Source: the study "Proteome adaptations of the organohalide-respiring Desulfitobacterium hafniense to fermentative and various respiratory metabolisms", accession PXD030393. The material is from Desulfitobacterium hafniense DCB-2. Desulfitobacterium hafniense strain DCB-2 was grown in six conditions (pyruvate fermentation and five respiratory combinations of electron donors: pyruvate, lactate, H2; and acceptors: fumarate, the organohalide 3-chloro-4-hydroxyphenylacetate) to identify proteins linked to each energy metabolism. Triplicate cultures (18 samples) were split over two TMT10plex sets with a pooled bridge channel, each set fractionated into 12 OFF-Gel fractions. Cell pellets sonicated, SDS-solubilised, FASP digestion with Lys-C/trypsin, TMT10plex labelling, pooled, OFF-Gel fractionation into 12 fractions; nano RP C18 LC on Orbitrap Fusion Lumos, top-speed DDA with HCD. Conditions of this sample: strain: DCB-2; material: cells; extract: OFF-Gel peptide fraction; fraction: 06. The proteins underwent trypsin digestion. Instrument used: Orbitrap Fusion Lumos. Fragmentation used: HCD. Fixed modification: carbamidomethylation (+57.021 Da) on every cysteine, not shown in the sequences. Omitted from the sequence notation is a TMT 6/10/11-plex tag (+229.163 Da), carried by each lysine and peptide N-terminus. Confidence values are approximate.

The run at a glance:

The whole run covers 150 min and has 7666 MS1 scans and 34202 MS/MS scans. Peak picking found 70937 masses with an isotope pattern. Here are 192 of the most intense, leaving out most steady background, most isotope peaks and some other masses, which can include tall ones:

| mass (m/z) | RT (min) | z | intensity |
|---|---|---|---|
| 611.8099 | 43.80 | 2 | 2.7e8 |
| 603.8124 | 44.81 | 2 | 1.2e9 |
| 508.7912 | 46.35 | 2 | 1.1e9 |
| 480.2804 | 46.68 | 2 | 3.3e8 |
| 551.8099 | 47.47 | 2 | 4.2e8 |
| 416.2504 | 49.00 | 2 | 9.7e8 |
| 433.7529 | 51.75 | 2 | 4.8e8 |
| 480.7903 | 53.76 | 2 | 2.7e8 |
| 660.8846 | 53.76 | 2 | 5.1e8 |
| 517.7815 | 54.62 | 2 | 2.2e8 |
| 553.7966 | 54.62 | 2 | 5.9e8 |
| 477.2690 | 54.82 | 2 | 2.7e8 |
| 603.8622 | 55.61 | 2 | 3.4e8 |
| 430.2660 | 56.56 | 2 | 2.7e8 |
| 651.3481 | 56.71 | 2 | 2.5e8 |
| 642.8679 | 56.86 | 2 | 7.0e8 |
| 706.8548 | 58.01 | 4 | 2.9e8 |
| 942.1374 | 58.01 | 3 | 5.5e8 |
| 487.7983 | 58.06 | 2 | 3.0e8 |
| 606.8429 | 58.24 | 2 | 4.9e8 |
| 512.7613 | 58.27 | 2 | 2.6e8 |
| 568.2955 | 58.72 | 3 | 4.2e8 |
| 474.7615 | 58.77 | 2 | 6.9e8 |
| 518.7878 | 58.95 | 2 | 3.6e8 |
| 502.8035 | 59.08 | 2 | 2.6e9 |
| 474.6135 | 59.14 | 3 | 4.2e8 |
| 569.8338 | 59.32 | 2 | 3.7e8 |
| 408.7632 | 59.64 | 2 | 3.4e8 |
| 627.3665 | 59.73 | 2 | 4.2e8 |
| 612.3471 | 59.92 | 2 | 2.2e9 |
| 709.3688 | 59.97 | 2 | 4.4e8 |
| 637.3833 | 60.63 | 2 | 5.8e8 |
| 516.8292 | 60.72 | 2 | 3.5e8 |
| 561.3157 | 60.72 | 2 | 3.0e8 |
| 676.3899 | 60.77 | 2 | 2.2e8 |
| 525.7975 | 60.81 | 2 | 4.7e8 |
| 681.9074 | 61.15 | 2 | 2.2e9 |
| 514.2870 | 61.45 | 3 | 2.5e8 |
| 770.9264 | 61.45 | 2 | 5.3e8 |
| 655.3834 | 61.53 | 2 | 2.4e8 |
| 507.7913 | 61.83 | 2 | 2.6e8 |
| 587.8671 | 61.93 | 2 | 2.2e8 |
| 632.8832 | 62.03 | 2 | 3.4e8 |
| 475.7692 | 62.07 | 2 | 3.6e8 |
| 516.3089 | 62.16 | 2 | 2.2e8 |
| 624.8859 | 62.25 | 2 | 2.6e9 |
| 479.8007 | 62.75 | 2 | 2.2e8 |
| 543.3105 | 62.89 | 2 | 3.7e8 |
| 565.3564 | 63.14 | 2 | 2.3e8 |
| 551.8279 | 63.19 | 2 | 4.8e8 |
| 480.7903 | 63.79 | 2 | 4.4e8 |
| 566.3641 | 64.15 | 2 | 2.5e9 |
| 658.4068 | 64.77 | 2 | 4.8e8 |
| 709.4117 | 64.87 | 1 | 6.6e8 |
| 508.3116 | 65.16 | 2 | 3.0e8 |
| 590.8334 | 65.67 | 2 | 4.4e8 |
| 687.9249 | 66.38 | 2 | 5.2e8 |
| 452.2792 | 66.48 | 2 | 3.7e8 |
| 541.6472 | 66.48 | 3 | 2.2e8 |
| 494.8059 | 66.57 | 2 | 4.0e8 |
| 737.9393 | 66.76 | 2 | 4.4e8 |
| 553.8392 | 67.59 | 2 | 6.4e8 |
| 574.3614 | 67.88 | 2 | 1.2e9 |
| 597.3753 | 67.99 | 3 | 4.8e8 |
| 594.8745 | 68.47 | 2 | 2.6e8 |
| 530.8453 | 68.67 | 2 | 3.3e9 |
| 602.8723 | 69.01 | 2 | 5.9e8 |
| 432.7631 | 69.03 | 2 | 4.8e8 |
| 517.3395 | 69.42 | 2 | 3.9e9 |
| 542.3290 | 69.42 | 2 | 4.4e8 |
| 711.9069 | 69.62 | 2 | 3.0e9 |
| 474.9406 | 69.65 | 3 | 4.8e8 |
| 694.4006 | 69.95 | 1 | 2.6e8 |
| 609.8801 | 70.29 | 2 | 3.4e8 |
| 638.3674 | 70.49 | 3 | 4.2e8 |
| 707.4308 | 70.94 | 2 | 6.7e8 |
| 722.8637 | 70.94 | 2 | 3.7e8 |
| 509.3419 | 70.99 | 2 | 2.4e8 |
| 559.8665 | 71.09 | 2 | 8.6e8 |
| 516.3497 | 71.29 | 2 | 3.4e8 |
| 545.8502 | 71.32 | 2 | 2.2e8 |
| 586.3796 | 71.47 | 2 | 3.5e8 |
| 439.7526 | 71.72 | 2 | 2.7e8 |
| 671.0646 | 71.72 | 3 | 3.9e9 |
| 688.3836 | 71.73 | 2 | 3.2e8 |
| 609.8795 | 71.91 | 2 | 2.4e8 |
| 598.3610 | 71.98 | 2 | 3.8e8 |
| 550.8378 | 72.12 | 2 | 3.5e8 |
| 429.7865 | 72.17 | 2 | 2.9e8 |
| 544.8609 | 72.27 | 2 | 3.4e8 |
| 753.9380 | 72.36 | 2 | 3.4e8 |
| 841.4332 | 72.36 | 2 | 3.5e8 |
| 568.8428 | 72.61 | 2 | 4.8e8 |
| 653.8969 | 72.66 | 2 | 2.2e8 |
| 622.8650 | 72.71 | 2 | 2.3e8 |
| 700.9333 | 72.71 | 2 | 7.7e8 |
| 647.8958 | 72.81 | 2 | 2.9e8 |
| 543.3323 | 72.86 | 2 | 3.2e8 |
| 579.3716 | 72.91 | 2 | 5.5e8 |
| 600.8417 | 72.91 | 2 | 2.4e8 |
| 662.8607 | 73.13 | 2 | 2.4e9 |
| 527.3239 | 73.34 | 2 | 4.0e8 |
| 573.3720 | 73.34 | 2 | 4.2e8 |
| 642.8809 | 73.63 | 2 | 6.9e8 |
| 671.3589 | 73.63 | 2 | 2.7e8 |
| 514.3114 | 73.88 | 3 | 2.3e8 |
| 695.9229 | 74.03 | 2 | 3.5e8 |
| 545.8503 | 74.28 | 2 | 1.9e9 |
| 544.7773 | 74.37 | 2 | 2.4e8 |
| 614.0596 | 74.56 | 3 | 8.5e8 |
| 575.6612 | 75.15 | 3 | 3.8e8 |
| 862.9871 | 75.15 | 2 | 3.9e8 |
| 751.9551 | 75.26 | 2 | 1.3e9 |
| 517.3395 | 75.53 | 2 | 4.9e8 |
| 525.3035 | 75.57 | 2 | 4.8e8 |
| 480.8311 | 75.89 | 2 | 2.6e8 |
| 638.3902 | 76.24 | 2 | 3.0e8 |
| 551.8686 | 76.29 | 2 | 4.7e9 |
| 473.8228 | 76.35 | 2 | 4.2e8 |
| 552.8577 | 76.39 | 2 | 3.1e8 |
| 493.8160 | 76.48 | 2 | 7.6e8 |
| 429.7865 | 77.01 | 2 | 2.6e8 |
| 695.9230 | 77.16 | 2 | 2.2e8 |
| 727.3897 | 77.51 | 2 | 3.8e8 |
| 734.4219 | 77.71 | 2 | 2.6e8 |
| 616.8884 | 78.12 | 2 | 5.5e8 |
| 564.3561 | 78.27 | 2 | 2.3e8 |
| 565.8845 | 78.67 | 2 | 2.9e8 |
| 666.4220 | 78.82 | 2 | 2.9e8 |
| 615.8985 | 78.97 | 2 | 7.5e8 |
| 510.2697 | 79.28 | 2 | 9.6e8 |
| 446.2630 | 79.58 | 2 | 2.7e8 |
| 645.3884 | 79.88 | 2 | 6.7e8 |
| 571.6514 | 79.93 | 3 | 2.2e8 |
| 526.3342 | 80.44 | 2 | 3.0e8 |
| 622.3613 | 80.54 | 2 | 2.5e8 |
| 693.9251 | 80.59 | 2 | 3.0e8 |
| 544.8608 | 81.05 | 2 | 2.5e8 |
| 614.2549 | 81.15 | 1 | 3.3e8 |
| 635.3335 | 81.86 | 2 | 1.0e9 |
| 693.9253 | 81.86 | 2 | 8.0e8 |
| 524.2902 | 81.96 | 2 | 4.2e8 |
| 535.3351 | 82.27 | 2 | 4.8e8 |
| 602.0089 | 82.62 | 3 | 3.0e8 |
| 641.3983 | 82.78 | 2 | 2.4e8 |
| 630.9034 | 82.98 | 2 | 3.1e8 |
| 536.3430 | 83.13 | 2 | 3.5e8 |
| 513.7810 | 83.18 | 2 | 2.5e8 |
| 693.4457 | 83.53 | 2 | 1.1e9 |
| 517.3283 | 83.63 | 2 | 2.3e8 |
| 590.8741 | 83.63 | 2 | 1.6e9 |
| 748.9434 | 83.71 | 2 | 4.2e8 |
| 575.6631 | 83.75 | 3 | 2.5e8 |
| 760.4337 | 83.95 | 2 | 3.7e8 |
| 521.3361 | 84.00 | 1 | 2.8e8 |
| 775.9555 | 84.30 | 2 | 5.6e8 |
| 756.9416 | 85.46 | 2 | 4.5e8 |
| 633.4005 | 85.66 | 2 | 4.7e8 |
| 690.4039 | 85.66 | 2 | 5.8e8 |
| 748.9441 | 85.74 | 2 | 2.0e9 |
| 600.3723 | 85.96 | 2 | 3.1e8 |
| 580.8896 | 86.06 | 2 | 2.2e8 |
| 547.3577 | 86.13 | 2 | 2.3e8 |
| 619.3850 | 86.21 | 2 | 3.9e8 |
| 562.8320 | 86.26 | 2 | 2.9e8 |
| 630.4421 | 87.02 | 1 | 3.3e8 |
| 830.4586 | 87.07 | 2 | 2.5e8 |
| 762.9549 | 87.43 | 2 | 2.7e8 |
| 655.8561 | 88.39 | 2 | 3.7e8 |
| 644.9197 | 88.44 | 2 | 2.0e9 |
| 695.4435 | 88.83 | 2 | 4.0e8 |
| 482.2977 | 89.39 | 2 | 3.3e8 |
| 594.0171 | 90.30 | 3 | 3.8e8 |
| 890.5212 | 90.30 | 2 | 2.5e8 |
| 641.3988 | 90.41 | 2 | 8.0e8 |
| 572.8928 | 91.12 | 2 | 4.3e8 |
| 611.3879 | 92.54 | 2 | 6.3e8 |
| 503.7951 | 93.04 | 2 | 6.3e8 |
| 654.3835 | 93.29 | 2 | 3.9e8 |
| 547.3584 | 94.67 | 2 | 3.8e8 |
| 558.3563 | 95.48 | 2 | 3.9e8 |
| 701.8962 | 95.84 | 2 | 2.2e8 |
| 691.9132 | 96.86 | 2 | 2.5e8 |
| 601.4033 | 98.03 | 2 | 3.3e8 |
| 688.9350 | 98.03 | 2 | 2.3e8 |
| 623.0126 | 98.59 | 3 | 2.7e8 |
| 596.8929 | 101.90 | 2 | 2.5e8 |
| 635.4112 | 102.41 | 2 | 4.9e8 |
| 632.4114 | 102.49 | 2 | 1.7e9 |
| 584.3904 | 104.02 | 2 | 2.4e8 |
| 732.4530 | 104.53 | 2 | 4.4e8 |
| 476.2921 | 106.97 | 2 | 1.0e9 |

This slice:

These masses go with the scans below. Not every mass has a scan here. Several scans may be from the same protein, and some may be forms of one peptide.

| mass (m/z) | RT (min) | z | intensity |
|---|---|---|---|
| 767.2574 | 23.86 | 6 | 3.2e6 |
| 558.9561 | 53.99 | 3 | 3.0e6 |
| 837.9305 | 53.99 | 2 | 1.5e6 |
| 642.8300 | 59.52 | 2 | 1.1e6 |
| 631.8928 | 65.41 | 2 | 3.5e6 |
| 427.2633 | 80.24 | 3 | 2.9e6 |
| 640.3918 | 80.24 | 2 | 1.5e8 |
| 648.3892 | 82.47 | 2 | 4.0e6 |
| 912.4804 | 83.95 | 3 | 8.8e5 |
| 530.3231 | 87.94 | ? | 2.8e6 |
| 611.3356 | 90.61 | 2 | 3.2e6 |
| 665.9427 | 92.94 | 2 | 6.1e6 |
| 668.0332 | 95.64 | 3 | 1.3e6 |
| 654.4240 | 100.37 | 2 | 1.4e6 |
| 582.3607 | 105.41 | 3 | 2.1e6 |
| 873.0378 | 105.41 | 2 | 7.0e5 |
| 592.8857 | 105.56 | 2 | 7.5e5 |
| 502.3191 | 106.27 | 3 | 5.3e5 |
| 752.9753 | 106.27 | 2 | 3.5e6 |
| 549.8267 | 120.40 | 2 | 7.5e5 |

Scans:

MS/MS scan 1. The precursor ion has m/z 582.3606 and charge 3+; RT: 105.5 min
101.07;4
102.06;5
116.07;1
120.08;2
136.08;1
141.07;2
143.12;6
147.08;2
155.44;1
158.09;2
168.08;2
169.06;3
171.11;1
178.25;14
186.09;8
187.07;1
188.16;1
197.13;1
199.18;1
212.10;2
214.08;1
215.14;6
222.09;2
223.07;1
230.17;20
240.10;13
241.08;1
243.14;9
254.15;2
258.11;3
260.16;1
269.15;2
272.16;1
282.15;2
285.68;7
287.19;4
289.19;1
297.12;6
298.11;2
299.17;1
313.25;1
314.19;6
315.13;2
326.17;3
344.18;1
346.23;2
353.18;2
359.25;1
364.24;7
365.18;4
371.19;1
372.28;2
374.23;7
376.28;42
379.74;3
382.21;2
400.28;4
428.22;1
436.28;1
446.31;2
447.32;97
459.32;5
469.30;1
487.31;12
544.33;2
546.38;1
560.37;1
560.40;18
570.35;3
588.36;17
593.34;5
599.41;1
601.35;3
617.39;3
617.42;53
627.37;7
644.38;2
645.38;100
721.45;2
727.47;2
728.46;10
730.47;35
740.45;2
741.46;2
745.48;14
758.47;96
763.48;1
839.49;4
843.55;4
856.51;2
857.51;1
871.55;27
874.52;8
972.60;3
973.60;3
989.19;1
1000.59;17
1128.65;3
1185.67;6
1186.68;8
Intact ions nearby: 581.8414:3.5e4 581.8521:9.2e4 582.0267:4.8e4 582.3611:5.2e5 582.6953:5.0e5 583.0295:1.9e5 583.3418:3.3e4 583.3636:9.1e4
What it could be:
#1 GSLTGLLEQGIAK, probability 99%
Identified fragments: 376.28: y(1) | 447.32: y(2) | 560.40: y(3) | 617.42: y(4) | 745.48: y(5) | 874.52: y(6) | 287.19: b(1) | 374.23: b(2) | 487.31: b(3) | 588.36: b(4) | 645.38: b(5) | 758.47: b(6) | 871.55: b(7) | 1000.59: b(8) | 1128.65: b(9) | 1185.67: b(10) | 359.25: y(1)-NH3 | 599.41: y(4)-H2O | 728.46: y(5)-NH3 | 856.51: y(6)-H2O | 469.30: b(3)-H2O | 570.35: b(4)-H2O | 627.37: b(5)-H2O | 740.45: b(6)-H2O | 346.23: a(2) | 459.32: a(3) | 560.37: a(4) | 617.39: a(5) | 730.47: a(6) | 843.55: a(7) | 972.60: a(8) | 143.12: int GL-CO | 158.09: int QG-CO | 171.11: int GL | 186.09: int QG | 197.13: int LT-H2O | 215.14: int LT | 240.10: int EQ-H2O | 243.14: int LE | 254.15: int LTG-H2O | 258.11: int EQ | 272.16: int LTG | 297.12: int EQG-H2O | 299.17: int QGI | 315.13: int EQG | 353.18: int LEQ-H2O | 371.19: int LEQ | 428.22: int LEQG | 101.07: immonium Q | 102.06: immonium E | 230.17: cleaved tag | 973.60: a(8) 13C | 1186.68: b(10) 13C

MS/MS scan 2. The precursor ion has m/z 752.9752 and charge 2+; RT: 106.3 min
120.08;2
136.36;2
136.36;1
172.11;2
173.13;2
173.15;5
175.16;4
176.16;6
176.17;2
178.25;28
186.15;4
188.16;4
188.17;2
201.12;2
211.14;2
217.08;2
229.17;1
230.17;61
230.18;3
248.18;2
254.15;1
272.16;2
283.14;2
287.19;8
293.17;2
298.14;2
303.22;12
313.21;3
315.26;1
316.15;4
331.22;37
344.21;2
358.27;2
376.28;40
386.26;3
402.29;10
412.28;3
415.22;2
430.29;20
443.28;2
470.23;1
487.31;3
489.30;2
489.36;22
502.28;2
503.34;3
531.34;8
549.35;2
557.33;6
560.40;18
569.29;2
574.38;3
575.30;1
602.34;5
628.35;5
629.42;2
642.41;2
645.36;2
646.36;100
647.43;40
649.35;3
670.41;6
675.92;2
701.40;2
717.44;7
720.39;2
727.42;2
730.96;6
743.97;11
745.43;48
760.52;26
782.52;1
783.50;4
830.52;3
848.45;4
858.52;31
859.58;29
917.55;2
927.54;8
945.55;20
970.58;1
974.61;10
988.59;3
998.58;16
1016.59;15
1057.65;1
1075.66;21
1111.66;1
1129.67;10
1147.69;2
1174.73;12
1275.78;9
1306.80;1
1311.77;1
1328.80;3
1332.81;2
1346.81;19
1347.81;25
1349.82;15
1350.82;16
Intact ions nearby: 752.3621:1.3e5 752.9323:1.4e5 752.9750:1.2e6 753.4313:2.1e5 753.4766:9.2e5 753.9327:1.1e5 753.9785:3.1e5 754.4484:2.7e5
What it could be:
#1 TVTDVISALK, probability 99%
Identified fragments: 376.28: y(1) | 489.36: y(2) | 560.40: y(3) | 647.43: y(4) | 760.52: y(5) | 859.58: y(6) | 974.61: y(7) | 1075.66: y(8) | 1174.73: y(9) | 331.22: b(1) | 430.29: b(2) | 531.34: b(3) | 646.36: b(4) | 745.43: b(5) | 858.52: b(6) | 945.55: b(7) | 1016.59: b(8) | 1129.67: b(9) | 358.27: y(1)-H2O | 629.42: y(4)-H2O | 1057.65: y(8)-H2O | 412.28: b(2)-H2O | 628.35: b(4)-H2O | 727.42: b(5)-H2O | 927.54: b(7)-H2O | 998.58: b(8)-H2O | 1111.66: b(9)-H2O | 303.22: a(1) | 402.29: a(2) | 503.34: a(3) | 717.44: a(5) | 830.52: a(6) | 917.55: a(7) | 988.59: a(8) | 743.97: prec-H2O(2+) | 173.13: int VT-CO | 201.12: int VT | 217.08: int TD | 254.15: int ISA-H2O | 272.16: int ISA | 298.14: int VTD-H2O | 316.15: int VTD | 415.22: int VTDV | 230.17: cleaved tag

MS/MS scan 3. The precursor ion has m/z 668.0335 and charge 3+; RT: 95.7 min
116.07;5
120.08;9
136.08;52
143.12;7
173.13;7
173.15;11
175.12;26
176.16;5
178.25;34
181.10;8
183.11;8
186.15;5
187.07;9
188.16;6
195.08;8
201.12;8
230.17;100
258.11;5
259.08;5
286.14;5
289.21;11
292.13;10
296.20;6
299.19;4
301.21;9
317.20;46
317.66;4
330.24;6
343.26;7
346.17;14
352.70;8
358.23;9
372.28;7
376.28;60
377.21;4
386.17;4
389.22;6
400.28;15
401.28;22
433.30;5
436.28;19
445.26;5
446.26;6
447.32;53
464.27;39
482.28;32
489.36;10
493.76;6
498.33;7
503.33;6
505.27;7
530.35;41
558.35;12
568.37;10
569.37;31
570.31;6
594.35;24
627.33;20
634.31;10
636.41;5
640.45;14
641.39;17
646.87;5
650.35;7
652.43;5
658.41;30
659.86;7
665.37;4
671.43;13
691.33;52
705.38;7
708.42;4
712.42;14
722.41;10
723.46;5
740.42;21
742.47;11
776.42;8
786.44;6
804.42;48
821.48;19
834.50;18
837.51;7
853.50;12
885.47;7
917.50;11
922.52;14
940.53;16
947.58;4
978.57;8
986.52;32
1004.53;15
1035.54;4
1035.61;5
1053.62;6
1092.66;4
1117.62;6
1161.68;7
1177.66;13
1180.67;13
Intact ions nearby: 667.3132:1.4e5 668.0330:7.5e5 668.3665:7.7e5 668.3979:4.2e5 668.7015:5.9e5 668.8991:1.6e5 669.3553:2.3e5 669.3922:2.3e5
What it could be:
#1 M[Oxidation]QEGILSLYQM[Oxidation]AK, probability 99%
Identified fragments: 376.28: y(1) | 447.32: y(2) | 594.35: y(3) | 722.41: y(4) | 885.47: y(5) | 377.21: b(1) | 505.27: b(2) | 634.31: b(3) | 691.33: b(4) | 804.42: b(5) | 917.50: b(6) | 1004.53: b(7) | 1117.62: b(8) | 530.35: y(3)-CH4SO | 658.41: y(4)-CH4SO | 705.38: y(4)-NH3 | 821.48: y(5)-CH4SO | 1180.67: y(8)-H2O | 740.42: y(11)-H2O(2+) | 570.31: b(3)-CH4SO | 627.33: b(4)-CH4SO | 853.50: b(6)-CH4SO | 940.53: b(7)-CH4SO | 986.52: b(7)-H2O | 1053.62: b(8)-CH4SO | 776.42: a(5) | 136.08: immonium Y | 230.17: cleaved tag

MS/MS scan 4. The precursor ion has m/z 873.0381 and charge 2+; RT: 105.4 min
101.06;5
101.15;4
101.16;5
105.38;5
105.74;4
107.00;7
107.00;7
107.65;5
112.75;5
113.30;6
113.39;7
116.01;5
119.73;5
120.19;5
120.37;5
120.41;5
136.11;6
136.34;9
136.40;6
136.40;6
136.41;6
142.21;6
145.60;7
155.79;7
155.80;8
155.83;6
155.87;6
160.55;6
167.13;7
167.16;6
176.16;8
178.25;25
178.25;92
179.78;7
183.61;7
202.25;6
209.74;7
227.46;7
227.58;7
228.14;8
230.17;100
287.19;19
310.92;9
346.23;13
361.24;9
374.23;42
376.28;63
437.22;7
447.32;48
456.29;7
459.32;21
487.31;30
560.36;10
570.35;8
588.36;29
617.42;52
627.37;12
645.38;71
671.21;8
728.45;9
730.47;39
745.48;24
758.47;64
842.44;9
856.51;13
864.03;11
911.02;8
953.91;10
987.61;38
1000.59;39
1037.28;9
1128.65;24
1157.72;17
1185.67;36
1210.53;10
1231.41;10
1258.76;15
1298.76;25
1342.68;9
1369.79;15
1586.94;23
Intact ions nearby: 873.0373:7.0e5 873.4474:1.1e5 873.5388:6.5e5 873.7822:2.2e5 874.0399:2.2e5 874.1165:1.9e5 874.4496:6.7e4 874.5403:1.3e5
The same neutral mass as scan 1, in a different charge state and at about the same time. Shared peaks include scan 1's b(6), b(8), b(9), b(10), y(1), y(2), y(4) and y(5).
What it could be:
#1 GSLTGLLEQGIAK, probability 99%
Identified fragments: 376.28: y(1) | 447.32: y(2) | 617.42: y(4) | 745.48: y(5) | 987.61: y(7) | 1157.72: y(9) | 1258.76: y(10) | 287.19: b(1) | 374.23: b(2) | 487.31: b(3) | 588.36: b(4) | 645.38: b(5) | 758.47: b(6) | 1000.59: b(8) | 1128.65: b(9) | 1185.67: b(10) | 1298.76: b(11) | 1369.79: b(12) | 728.45: y(5)-NH3 | 856.51: y(6)-H2O | 570.35: b(4)-H2O | 627.37: b(5)-H2O | 346.23: a(2) | 459.32: a(3) | 560.36: a(4) | 730.47: a(6) | 864.03: prec-H2O(2+) | 230.17: cleaved tag

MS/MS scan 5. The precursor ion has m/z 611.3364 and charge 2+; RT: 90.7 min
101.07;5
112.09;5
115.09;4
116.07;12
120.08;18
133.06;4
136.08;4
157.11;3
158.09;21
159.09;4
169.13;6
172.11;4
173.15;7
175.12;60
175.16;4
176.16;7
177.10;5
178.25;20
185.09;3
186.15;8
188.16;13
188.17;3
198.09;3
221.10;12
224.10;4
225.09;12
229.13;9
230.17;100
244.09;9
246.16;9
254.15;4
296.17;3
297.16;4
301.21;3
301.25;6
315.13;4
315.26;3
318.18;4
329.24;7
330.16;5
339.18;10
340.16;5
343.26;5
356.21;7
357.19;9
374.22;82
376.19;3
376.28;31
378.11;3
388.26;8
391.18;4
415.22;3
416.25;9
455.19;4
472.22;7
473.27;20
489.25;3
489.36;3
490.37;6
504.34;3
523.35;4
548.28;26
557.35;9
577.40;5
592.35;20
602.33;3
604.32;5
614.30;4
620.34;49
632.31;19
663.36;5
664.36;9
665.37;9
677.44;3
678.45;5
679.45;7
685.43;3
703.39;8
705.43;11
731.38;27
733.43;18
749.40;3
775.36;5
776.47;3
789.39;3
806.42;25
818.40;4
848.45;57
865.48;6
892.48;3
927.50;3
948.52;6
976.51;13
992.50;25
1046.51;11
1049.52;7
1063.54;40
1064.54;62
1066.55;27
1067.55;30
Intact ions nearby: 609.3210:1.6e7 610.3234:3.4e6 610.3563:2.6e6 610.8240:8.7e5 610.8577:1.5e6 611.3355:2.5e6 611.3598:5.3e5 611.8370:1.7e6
What it could be:
#1 WGFIDQAR, probability 99%
Identified fragments: 175.12: y(1) | 246.16: y(2) | 374.22: y(3) | 489.25: y(4) | 602.33: y(5) | 749.40: y(6) | 806.42: y(7) | 416.25: b(1) | 473.27: b(2) | 620.34: b(3) | 733.43: b(4) | 848.45: b(5) | 976.51: b(6) | 157.11: y(1)-H2O | 158.09: y(1)-NH3 | 229.13: y(2)-NH3 | 356.21: y(3)-H2O | 357.19: y(3)-NH3 | 472.22: y(4)-NH3 | 731.38: y(6)-H2O | 789.39: y(7)-NH3 | 388.26: a(1) | 592.35: a(3) | 705.43: a(4) | 948.52: a(6) | 315.13: int DQA | 318.18: int GFI | 376.19: int FID | 101.07: immonium Q | 112.09: immonium R-NH3 | 120.08: immonium F | 159.09: immonium W | 230.17: cleaved tag

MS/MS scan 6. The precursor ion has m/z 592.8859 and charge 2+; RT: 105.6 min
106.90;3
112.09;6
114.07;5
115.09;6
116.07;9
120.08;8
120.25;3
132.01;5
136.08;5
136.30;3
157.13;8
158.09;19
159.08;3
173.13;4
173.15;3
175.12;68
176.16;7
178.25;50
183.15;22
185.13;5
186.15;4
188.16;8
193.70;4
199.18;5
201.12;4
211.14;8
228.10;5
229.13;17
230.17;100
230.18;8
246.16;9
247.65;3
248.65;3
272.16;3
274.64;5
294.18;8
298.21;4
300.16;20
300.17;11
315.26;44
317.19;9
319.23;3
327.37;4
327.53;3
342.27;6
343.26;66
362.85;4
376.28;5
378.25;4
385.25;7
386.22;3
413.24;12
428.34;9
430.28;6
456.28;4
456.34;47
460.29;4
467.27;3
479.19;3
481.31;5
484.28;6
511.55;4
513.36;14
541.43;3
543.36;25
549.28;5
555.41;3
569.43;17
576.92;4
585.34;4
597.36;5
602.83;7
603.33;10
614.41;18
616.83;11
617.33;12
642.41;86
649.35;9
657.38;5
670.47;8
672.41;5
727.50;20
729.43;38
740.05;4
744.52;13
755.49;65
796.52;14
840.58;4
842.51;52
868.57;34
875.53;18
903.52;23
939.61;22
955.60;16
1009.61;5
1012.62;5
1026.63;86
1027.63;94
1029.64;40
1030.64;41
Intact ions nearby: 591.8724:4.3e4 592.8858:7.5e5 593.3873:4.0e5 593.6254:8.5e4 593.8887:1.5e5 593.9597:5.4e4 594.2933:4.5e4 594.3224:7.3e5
What it could be:
#1 LIGEILAAR, probability 99%
Identified fragments: 175.12: y(1) | 246.16: y(2) | 317.19: y(3) | 430.28: y(4) | 543.36: y(5) | 672.41: y(6) | 729.43: y(7) | 842.51: y(8) | 343.26: b(1) | 456.34: b(2) | 513.36: b(3) | 642.41: b(4) | 755.49: b(5) | 868.57: b(6) | 939.61: b(7) | 158.09: y(1)-NH3 | 229.13: y(2)-NH3 | 300.17: y(3)-NH3 | 315.26: a(1) | 428.34: a(2) | 614.41: a(4) | 727.50: a(5) | 840.58: a(6) | 157.13: int LA-CO | 185.13: int LA | 298.21: int ILA | 300.16: int IGE | 413.24: int IGEI | 112.09: immonium R-NH3 | 230.17: cleaved tag

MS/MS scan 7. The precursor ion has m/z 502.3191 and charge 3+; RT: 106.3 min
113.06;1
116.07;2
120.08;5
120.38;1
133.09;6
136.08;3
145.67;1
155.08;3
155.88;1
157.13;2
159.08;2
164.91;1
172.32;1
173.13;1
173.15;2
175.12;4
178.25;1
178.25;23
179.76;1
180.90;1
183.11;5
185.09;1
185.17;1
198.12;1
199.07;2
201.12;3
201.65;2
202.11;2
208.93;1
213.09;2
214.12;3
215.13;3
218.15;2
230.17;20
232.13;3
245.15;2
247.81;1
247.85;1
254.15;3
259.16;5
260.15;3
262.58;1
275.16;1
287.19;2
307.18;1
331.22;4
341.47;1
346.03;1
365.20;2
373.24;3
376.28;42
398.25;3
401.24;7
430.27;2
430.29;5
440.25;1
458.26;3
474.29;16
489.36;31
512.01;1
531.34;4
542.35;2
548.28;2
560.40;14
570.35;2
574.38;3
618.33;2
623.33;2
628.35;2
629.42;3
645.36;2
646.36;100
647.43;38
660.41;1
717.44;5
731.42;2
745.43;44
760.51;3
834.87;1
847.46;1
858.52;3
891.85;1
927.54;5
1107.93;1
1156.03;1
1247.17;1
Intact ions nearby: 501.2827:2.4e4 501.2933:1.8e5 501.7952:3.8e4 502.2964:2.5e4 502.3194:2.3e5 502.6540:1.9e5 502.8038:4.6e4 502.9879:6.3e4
Same neutral mass as scan 2, at another charge and at about the same time. Recurring here: scan 2's b(4), b(5), b(6), y(1), y(2), y(3), y(4) and y(5).
What it could be:
#1 TVTDVISALK, probability 99%
Identified fragments: 376.28: y(1) | 489.36: y(2) | 560.40: y(3) | 647.43: y(4) | 760.51: y(5) | 331.22: b(1) | 430.29: b(2) | 531.34: b(3) | 646.36: b(4) | 745.43: b(5) | 858.52: b(6) | 629.42: y(4)-H2O | 628.35: b(4)-H2O | 927.54: b(7)-H2O | 717.44: a(5) | 159.08: int SA | 173.13: int VT-CO | 183.11: int VT-H2O | 201.12: int VT | 230.17: cleaved tag

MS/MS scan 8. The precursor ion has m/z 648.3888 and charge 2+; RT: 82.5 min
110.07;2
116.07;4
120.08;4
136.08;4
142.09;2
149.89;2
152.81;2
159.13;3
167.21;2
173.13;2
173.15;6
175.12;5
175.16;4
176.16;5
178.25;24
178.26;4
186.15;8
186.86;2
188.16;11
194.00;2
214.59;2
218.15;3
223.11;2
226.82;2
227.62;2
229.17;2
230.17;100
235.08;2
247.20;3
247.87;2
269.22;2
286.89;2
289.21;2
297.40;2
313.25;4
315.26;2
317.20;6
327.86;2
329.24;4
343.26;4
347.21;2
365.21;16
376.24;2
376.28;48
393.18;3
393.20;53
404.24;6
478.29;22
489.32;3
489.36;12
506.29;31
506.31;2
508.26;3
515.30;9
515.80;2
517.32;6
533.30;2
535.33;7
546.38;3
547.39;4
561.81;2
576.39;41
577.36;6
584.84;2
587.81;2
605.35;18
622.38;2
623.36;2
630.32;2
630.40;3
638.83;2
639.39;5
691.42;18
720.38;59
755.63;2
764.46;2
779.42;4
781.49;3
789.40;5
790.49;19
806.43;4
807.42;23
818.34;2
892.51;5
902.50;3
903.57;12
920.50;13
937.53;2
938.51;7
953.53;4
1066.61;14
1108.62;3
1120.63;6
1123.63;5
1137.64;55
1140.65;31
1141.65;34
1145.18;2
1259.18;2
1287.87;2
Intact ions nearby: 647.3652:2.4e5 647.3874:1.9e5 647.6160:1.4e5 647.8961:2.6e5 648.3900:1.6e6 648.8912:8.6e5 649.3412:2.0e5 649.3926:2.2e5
What it could be:
#1 M[Dioxidation]IVDSLK, probability 90%
Identified fragments: 376.28: y(1) | 489.36: y(2) | 576.39: y(3) | 691.42: y(4) | 790.49: y(5) | 903.57: y(6) | 393.20: b(1) | 506.29: b(2) | 605.35: b(3) | 720.38: b(4) | 807.42: b(5) | 920.50: b(6) | 789.40: b(5)-H2O | 902.50: b(6)-H2O | 365.21: a(1) | 478.29: a(2) | 577.36: a(3) | 779.42: a(5) | 892.51: a(6) | 639.39: prec-H2O(2+) | 230.17: cleaved tag

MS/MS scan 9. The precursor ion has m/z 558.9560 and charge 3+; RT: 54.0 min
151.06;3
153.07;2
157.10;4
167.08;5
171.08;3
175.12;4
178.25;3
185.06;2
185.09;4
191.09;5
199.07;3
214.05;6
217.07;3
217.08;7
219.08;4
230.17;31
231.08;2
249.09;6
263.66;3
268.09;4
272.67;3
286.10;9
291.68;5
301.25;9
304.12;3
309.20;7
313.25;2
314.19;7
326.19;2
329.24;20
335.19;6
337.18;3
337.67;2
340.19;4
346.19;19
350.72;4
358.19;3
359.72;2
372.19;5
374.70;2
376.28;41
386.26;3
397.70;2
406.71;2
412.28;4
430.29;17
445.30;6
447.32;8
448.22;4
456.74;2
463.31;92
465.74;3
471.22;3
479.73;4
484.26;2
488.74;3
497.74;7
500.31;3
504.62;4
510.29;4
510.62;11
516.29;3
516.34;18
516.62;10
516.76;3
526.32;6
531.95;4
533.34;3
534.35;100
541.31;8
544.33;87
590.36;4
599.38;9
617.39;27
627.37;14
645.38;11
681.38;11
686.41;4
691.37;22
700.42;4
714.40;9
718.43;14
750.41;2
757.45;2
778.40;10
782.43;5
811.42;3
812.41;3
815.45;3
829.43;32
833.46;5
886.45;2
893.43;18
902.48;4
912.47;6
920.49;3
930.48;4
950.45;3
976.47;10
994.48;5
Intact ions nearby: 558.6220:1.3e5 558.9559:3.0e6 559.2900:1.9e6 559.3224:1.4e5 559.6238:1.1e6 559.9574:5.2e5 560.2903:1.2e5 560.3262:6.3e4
What it could be:
#1 VTNM[Oxidation]SDTM[Oxidation]ASK, probability 99%
Identified fragments: 376.28: y(1) | 463.31: y(2) | 534.35: y(3) | 681.38: y(4) | 782.43: y(5) | 329.24: b(1) | 430.29: b(2) | 544.33: b(3) | 691.37: b(4) | 778.40: b(5) | 893.43: b(6) | 994.48: b(7) | 445.30: y(2)-H2O | 617.39: y(4)-CH4SO | 718.43: y(5)-CH4SO | 833.46: y(6)-CH4SO | 920.49: y(7)-CH4SO | 412.28: b(2)-H2O | 526.32: b(3)-H2O | 627.37: b(4)-CH4SO | 714.40: b(5)-CH4SO | 829.43: b(6)-CH4SO | 930.48: b(7)-CH4SO | 976.47: b(7)-H2O | 301.25: a(1) | 516.34: a(3) | 750.41: a(5) | 191.09: int M[Oxidation]A-CO | 199.07: int DT-H2O | 217.08: int DT | 219.08: int M[Oxidation]A | 231.08: int TM[Oxidation]-H2O | 249.09: int TM[Oxidation] | 286.10: int SDT-H2O | 304.12: int SDT | 230.17: cleaved tag

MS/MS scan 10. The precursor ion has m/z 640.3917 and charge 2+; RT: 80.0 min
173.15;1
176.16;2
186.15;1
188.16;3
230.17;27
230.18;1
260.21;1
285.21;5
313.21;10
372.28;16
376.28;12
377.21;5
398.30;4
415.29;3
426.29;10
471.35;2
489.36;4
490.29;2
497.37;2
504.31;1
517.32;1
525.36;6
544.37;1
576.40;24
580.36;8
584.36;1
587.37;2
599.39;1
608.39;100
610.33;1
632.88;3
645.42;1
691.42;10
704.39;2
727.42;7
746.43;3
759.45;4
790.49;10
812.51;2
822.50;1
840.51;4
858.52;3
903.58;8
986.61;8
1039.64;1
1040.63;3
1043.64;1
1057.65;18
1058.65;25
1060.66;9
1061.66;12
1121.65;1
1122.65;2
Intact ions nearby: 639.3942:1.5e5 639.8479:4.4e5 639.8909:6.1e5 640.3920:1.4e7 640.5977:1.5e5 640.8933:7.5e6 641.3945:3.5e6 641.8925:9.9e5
Compared with scan 8, this peptide measures about 15.99 Da lighter. The peaks in common include that scan's y(1), y(2), y(3), y(4), y(5) and y(6). Moved by the same mass: scan 8's b(1) to 377.21, b(2) to 490.29, b(4) to 704.39.
What it could be:
#1 M[Oxidation]IVDSLK, probability 99%
Identified fragments: 376.28: y(1) | 489.36: y(2) | 576.40: y(3) | 691.42: y(4) | 790.49: y(5) | 903.58: y(6) | 377.21: b(1) | 490.29: b(2) | 704.39: b(4) | 471.35: y(2)-H2O | 426.29: b(2)-CH4SO | 525.36: b(3)-CH4SO | 727.42: b(5)-CH4SO | 840.51: b(6)-CH4SO | 608.39: prec-CH4SO(2+) | 230.17: cleaved tag

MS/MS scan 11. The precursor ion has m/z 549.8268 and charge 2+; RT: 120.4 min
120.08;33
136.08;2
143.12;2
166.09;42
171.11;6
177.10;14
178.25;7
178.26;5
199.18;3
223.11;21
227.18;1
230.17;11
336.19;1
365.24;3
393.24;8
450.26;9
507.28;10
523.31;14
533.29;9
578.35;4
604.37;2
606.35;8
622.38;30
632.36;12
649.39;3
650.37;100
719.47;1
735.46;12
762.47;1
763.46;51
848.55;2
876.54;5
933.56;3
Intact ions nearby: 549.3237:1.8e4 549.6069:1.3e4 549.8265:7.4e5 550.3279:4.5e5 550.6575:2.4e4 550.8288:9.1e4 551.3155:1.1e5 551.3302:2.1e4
What it could be:
#1 YGTVILGF, probability 99%
Identified fragments: 166.09: y(1) | 223.11: y(2) | 336.19: y(3) | 649.39: y(6) | 393.24: b(1) | 450.26: b(2) | 650.37: b(4) | 763.46: b(5) | 876.54: b(6) | 933.56: b(7) | 533.29: b(3)-H2O | 632.36: b(4)-H2O | 365.24: a(1) | 523.31: a(3) | 622.38: a(4) | 735.46: a(5) | 848.55: a(6) | 143.12: int LG-CO | 171.11: int LG | 199.18: int IL-CO | 227.18: int IL | 120.08: immonium F | 136.08: immonium Y | 230.17: cleaved tag

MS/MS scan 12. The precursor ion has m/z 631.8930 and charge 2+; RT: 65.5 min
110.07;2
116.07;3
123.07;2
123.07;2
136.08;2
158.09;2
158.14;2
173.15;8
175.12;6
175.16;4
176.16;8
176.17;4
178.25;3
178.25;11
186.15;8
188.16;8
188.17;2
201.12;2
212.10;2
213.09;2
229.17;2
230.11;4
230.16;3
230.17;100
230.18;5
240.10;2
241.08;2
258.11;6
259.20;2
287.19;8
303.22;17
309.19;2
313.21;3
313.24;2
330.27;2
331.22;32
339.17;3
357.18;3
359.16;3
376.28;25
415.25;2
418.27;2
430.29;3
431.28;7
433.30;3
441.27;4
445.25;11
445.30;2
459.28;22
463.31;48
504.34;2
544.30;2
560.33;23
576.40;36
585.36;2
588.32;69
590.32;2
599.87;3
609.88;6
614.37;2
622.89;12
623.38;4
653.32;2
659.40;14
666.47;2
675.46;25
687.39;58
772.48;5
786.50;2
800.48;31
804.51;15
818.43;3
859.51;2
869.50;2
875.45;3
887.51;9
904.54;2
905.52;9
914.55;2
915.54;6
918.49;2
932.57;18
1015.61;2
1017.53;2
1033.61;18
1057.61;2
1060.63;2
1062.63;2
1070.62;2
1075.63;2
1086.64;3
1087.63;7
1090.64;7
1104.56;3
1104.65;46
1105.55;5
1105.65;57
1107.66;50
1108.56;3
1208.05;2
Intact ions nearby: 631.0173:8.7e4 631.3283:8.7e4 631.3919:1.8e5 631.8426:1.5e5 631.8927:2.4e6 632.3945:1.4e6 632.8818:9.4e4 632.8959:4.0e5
What it could be:
#1 TQEVISK, probability 99%
Identified fragments: 376.28: y(1) | 463.31: y(2) | 576.40: y(3) | 675.46: y(4) | 804.51: y(5) | 932.57: y(6) | 331.22: b(1) | 459.28: b(2) | 588.32: b(3) | 687.39: b(4) | 800.48: b(5) | 887.51: b(6) | 445.30: y(2)-H2O | 786.50: y(5)-H2O | 914.55: y(6)-H2O | 915.54: y(6)-NH3 | 441.27: b(2)-H2O | 869.50: b(6)-H2O | 303.22: a(1) | 431.28: a(2) | 560.33: a(3) | 659.40: a(4) | 772.48: a(5) | 859.51: a(6) | 622.89: prec-H2O(2+) | 623.38: prec-NH3(2+) | 201.12: int IS | 230.11: int QE-CO | 240.10: int QE-H2O | 258.11: int QE | 339.17: int QEV-H2O | 357.18: int QEV | 230.17: cleaved tag

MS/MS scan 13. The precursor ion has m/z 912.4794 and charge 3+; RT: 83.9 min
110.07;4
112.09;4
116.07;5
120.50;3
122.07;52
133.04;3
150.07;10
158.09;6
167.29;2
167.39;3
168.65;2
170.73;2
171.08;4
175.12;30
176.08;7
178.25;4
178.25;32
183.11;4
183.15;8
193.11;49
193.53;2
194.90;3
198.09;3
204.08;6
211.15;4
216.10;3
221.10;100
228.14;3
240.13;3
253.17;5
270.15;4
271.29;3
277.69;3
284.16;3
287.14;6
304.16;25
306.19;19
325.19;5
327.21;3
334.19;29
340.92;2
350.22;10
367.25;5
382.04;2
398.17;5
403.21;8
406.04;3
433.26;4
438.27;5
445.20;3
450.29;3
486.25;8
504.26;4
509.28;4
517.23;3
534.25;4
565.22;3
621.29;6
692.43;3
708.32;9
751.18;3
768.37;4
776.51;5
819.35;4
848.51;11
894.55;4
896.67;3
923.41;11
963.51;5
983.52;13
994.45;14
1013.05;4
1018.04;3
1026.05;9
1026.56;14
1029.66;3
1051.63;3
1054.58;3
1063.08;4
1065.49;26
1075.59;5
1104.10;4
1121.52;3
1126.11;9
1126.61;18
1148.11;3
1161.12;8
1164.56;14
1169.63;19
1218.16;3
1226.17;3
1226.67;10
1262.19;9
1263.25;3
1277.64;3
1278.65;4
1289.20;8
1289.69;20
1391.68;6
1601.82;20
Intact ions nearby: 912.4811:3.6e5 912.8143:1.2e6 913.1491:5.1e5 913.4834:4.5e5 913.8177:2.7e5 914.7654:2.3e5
What it could be: no confident match

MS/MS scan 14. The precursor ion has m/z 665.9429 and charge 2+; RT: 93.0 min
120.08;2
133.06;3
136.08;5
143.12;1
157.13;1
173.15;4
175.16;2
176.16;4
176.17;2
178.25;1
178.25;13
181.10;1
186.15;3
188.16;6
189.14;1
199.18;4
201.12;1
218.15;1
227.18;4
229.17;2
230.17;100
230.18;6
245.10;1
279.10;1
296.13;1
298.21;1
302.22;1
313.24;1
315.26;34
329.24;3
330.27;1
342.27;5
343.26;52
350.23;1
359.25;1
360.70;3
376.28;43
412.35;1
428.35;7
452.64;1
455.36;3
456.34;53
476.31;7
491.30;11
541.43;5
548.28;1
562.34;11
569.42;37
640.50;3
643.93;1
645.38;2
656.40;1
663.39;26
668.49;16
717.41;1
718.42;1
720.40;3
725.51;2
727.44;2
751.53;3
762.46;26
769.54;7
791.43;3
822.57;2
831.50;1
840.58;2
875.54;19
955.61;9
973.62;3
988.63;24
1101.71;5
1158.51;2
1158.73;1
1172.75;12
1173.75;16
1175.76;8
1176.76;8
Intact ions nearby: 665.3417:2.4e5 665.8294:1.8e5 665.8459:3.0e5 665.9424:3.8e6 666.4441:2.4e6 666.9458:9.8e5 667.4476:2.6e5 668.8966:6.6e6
What it could be:
#1 IIIVTADK, probability 99%
Identified fragments: 376.28: y(1) | 491.30: y(2) | 562.34: y(3) | 663.39: y(4) | 762.46: y(5) | 875.54: y(6) | 988.63: y(7) | 343.26: b(1) | 456.34: b(2) | 569.42: b(3) | 668.49: b(4) | 769.54: b(5) | 840.58: b(6) | 955.61: b(7) | 359.25: y(1)-NH3 | 645.38: y(4)-H2O | 751.53: b(5)-H2O | 822.57: b(6)-H2O | 315.26: a(1) | 428.35: a(2) | 541.43: a(3) | 640.50: a(4) | 199.18: int II-CO | 201.12: int VT | 227.18: int II | 230.17: cleaved tag

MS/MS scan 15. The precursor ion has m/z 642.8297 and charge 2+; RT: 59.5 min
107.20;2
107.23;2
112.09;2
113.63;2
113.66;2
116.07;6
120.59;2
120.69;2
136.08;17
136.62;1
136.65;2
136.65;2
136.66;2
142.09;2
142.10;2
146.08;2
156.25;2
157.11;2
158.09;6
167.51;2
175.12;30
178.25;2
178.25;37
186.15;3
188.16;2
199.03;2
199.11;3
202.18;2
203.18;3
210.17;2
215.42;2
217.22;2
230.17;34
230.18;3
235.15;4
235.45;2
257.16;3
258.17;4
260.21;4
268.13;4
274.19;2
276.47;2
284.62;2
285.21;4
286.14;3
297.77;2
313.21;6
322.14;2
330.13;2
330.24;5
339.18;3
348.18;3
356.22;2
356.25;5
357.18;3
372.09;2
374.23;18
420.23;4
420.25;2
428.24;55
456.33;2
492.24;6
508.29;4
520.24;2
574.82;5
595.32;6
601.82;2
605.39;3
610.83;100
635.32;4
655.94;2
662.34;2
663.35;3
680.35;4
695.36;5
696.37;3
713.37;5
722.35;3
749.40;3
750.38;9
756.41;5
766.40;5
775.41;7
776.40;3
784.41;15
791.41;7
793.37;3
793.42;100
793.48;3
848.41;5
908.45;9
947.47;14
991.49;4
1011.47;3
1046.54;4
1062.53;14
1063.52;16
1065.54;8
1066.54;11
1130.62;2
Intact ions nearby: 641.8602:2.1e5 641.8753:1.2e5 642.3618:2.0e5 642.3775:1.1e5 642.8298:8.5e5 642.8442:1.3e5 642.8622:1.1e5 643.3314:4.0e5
What it could be:
#1 M[Oxidation]DPTSAYVR, probability 99%
Identified fragments: 175.12: y(1) | 274.19: y(2) | 508.29: y(4) | 595.32: y(5) | 696.37: y(6) | 793.42: y(7) | 908.45: y(8) | 492.24: b(2) | 848.41: b(6) | 1011.47: b(7) | 157.11: y(1)-H2O | 158.09: y(1)-NH3 | 257.16: y(2)-NH3 | 420.23: y(3)-NH3 | 775.41: y(7)-H2O | 776.40: y(7)-NH3 | 428.24: b(2)-CH4SO | 713.37: b(5)-CH4SO | 784.41: b(6)-CH4SO | 947.47: b(7)-CH4SO | 1046.54: b(8)-CH4SO | 610.83: prec-CH4SO(2+) | 268.13: int PTS-H2O | 286.14: int PTS | 322.14: int SAY | 357.18: int PTSA | 520.24: int PTSAY | 112.09: immonium R-NH3 | 136.08: immonium Y | 230.17: cleaved tag

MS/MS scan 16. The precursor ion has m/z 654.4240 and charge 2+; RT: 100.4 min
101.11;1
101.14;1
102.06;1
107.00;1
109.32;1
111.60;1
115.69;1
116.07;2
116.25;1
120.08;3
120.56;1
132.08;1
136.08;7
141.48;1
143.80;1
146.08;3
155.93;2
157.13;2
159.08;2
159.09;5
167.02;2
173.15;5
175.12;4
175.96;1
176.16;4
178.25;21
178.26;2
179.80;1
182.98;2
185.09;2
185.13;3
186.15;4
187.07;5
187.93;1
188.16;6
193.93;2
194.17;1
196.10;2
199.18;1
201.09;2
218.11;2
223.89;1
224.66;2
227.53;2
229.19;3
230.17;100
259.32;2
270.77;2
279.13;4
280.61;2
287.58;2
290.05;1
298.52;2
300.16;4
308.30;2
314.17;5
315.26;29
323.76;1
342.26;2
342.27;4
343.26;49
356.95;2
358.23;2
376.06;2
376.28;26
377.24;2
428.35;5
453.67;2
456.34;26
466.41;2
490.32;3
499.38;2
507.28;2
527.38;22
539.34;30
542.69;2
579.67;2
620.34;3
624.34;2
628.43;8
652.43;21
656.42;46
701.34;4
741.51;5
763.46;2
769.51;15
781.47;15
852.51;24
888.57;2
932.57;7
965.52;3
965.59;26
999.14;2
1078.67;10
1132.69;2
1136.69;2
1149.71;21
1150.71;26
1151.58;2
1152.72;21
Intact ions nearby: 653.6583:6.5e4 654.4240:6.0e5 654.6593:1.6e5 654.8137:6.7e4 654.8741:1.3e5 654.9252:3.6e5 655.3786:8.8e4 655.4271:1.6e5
What it could be:
#1 LLAEIYK, probability 99%
Identified fragments: 376.28: y(1) | 539.34: y(2) | 652.43: y(3) | 781.47: y(4) | 852.51: y(5) | 965.59: y(6) | 343.26: b(1) | 456.34: b(2) | 527.38: b(3) | 656.42: b(4) | 769.51: b(5) | 932.57: b(6) | 763.46: y(4)-H2O | 315.26: a(1) | 428.35: a(2) | 499.38: a(3) | 628.43: a(4) | 741.51: a(5) | 157.13: int LA-CO | 185.13: int LA | 201.09: int AE | 314.17: int LAE | 102.06: immonium E | 136.08: immonium Y | 230.17: cleaved tag

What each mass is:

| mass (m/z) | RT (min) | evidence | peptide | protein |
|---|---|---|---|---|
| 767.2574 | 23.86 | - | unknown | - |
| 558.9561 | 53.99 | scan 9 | VTNM[Oxidation]SDTM[Oxidation]ASK | S-layer domain protein (B8FU09) |
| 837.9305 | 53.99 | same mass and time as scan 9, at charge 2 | VTNM[Oxidation]SDTM[Oxidation]ASK | S-layer domain protein (B8FU09) |
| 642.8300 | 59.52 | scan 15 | M[Oxidation]DPTSAYVR | secY |
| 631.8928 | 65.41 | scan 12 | TQEVISK | AAA ATPase central domain protein (B8G2H7) |
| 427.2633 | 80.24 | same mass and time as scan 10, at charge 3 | M[Oxidation]IVDSLK | secY |
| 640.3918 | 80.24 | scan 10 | M[Oxidation]IVDSLK | secY |
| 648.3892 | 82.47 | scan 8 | M[Dioxidation]IVDSLK | secY |
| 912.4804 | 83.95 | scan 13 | unknown | - |
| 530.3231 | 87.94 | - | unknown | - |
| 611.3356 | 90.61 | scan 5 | WGFIDQAR | NMT1/THI5 like domain protein (B8FX55) |
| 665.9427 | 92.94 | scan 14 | IIIVTADK | S-layer domain protein (B8FU09) |
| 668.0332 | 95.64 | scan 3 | M[Oxidation]QEGILSLYQM[Oxidation]AK | accD |
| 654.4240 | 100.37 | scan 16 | LLAEIYK | AAA ATPase central domain protein (B8G2H7) |
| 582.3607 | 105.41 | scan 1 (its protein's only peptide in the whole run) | GSLTGLLEQGIAK | ybeY (rests on one peptide) |
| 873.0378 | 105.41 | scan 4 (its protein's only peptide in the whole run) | GSLTGLLEQGIAK | ybeY (rests on one peptide) |
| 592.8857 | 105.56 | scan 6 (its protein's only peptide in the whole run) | LIGEILAAR | Transcriptional regulator, XRE family (B8FNX1) (rests on one peptide) |
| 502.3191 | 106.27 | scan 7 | TVTDVISALK | NMT1/THI5 like domain protein (B8FX55) |
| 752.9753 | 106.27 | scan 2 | TVTDVISALK | NMT1/THI5 like domain protein (B8FX55) |
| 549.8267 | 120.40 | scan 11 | YGTVILGF | secY |

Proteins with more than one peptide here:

- Scans 2, 5 and 7: 2 peptides of NMT1/THI5 like domain protein (Dhaf_0878, B8FX55). These scans cover residues 180-189 and 301-308 of its 339 residues.
- Scans 8, 10, 11 and 15: 3 peptides of Protein translocase subunit SecY (secY, B8G1Y6). These scans cover residues 1-7, 116-123 and 286-294 of its 429 residues.
- Scans 9 and 14: 2 peptides of S-layer domain protein (Dhaf_0491, B8FU09). These scans cover residues 319-329 and 402-409 of its 857 residues.
- Scans 12 and 16: 2 peptides of AAA ATPase central domain protein (Dhaf_3309, B8G2H7). These scans cover residues 413-419 and 449-455 of its 617 residues.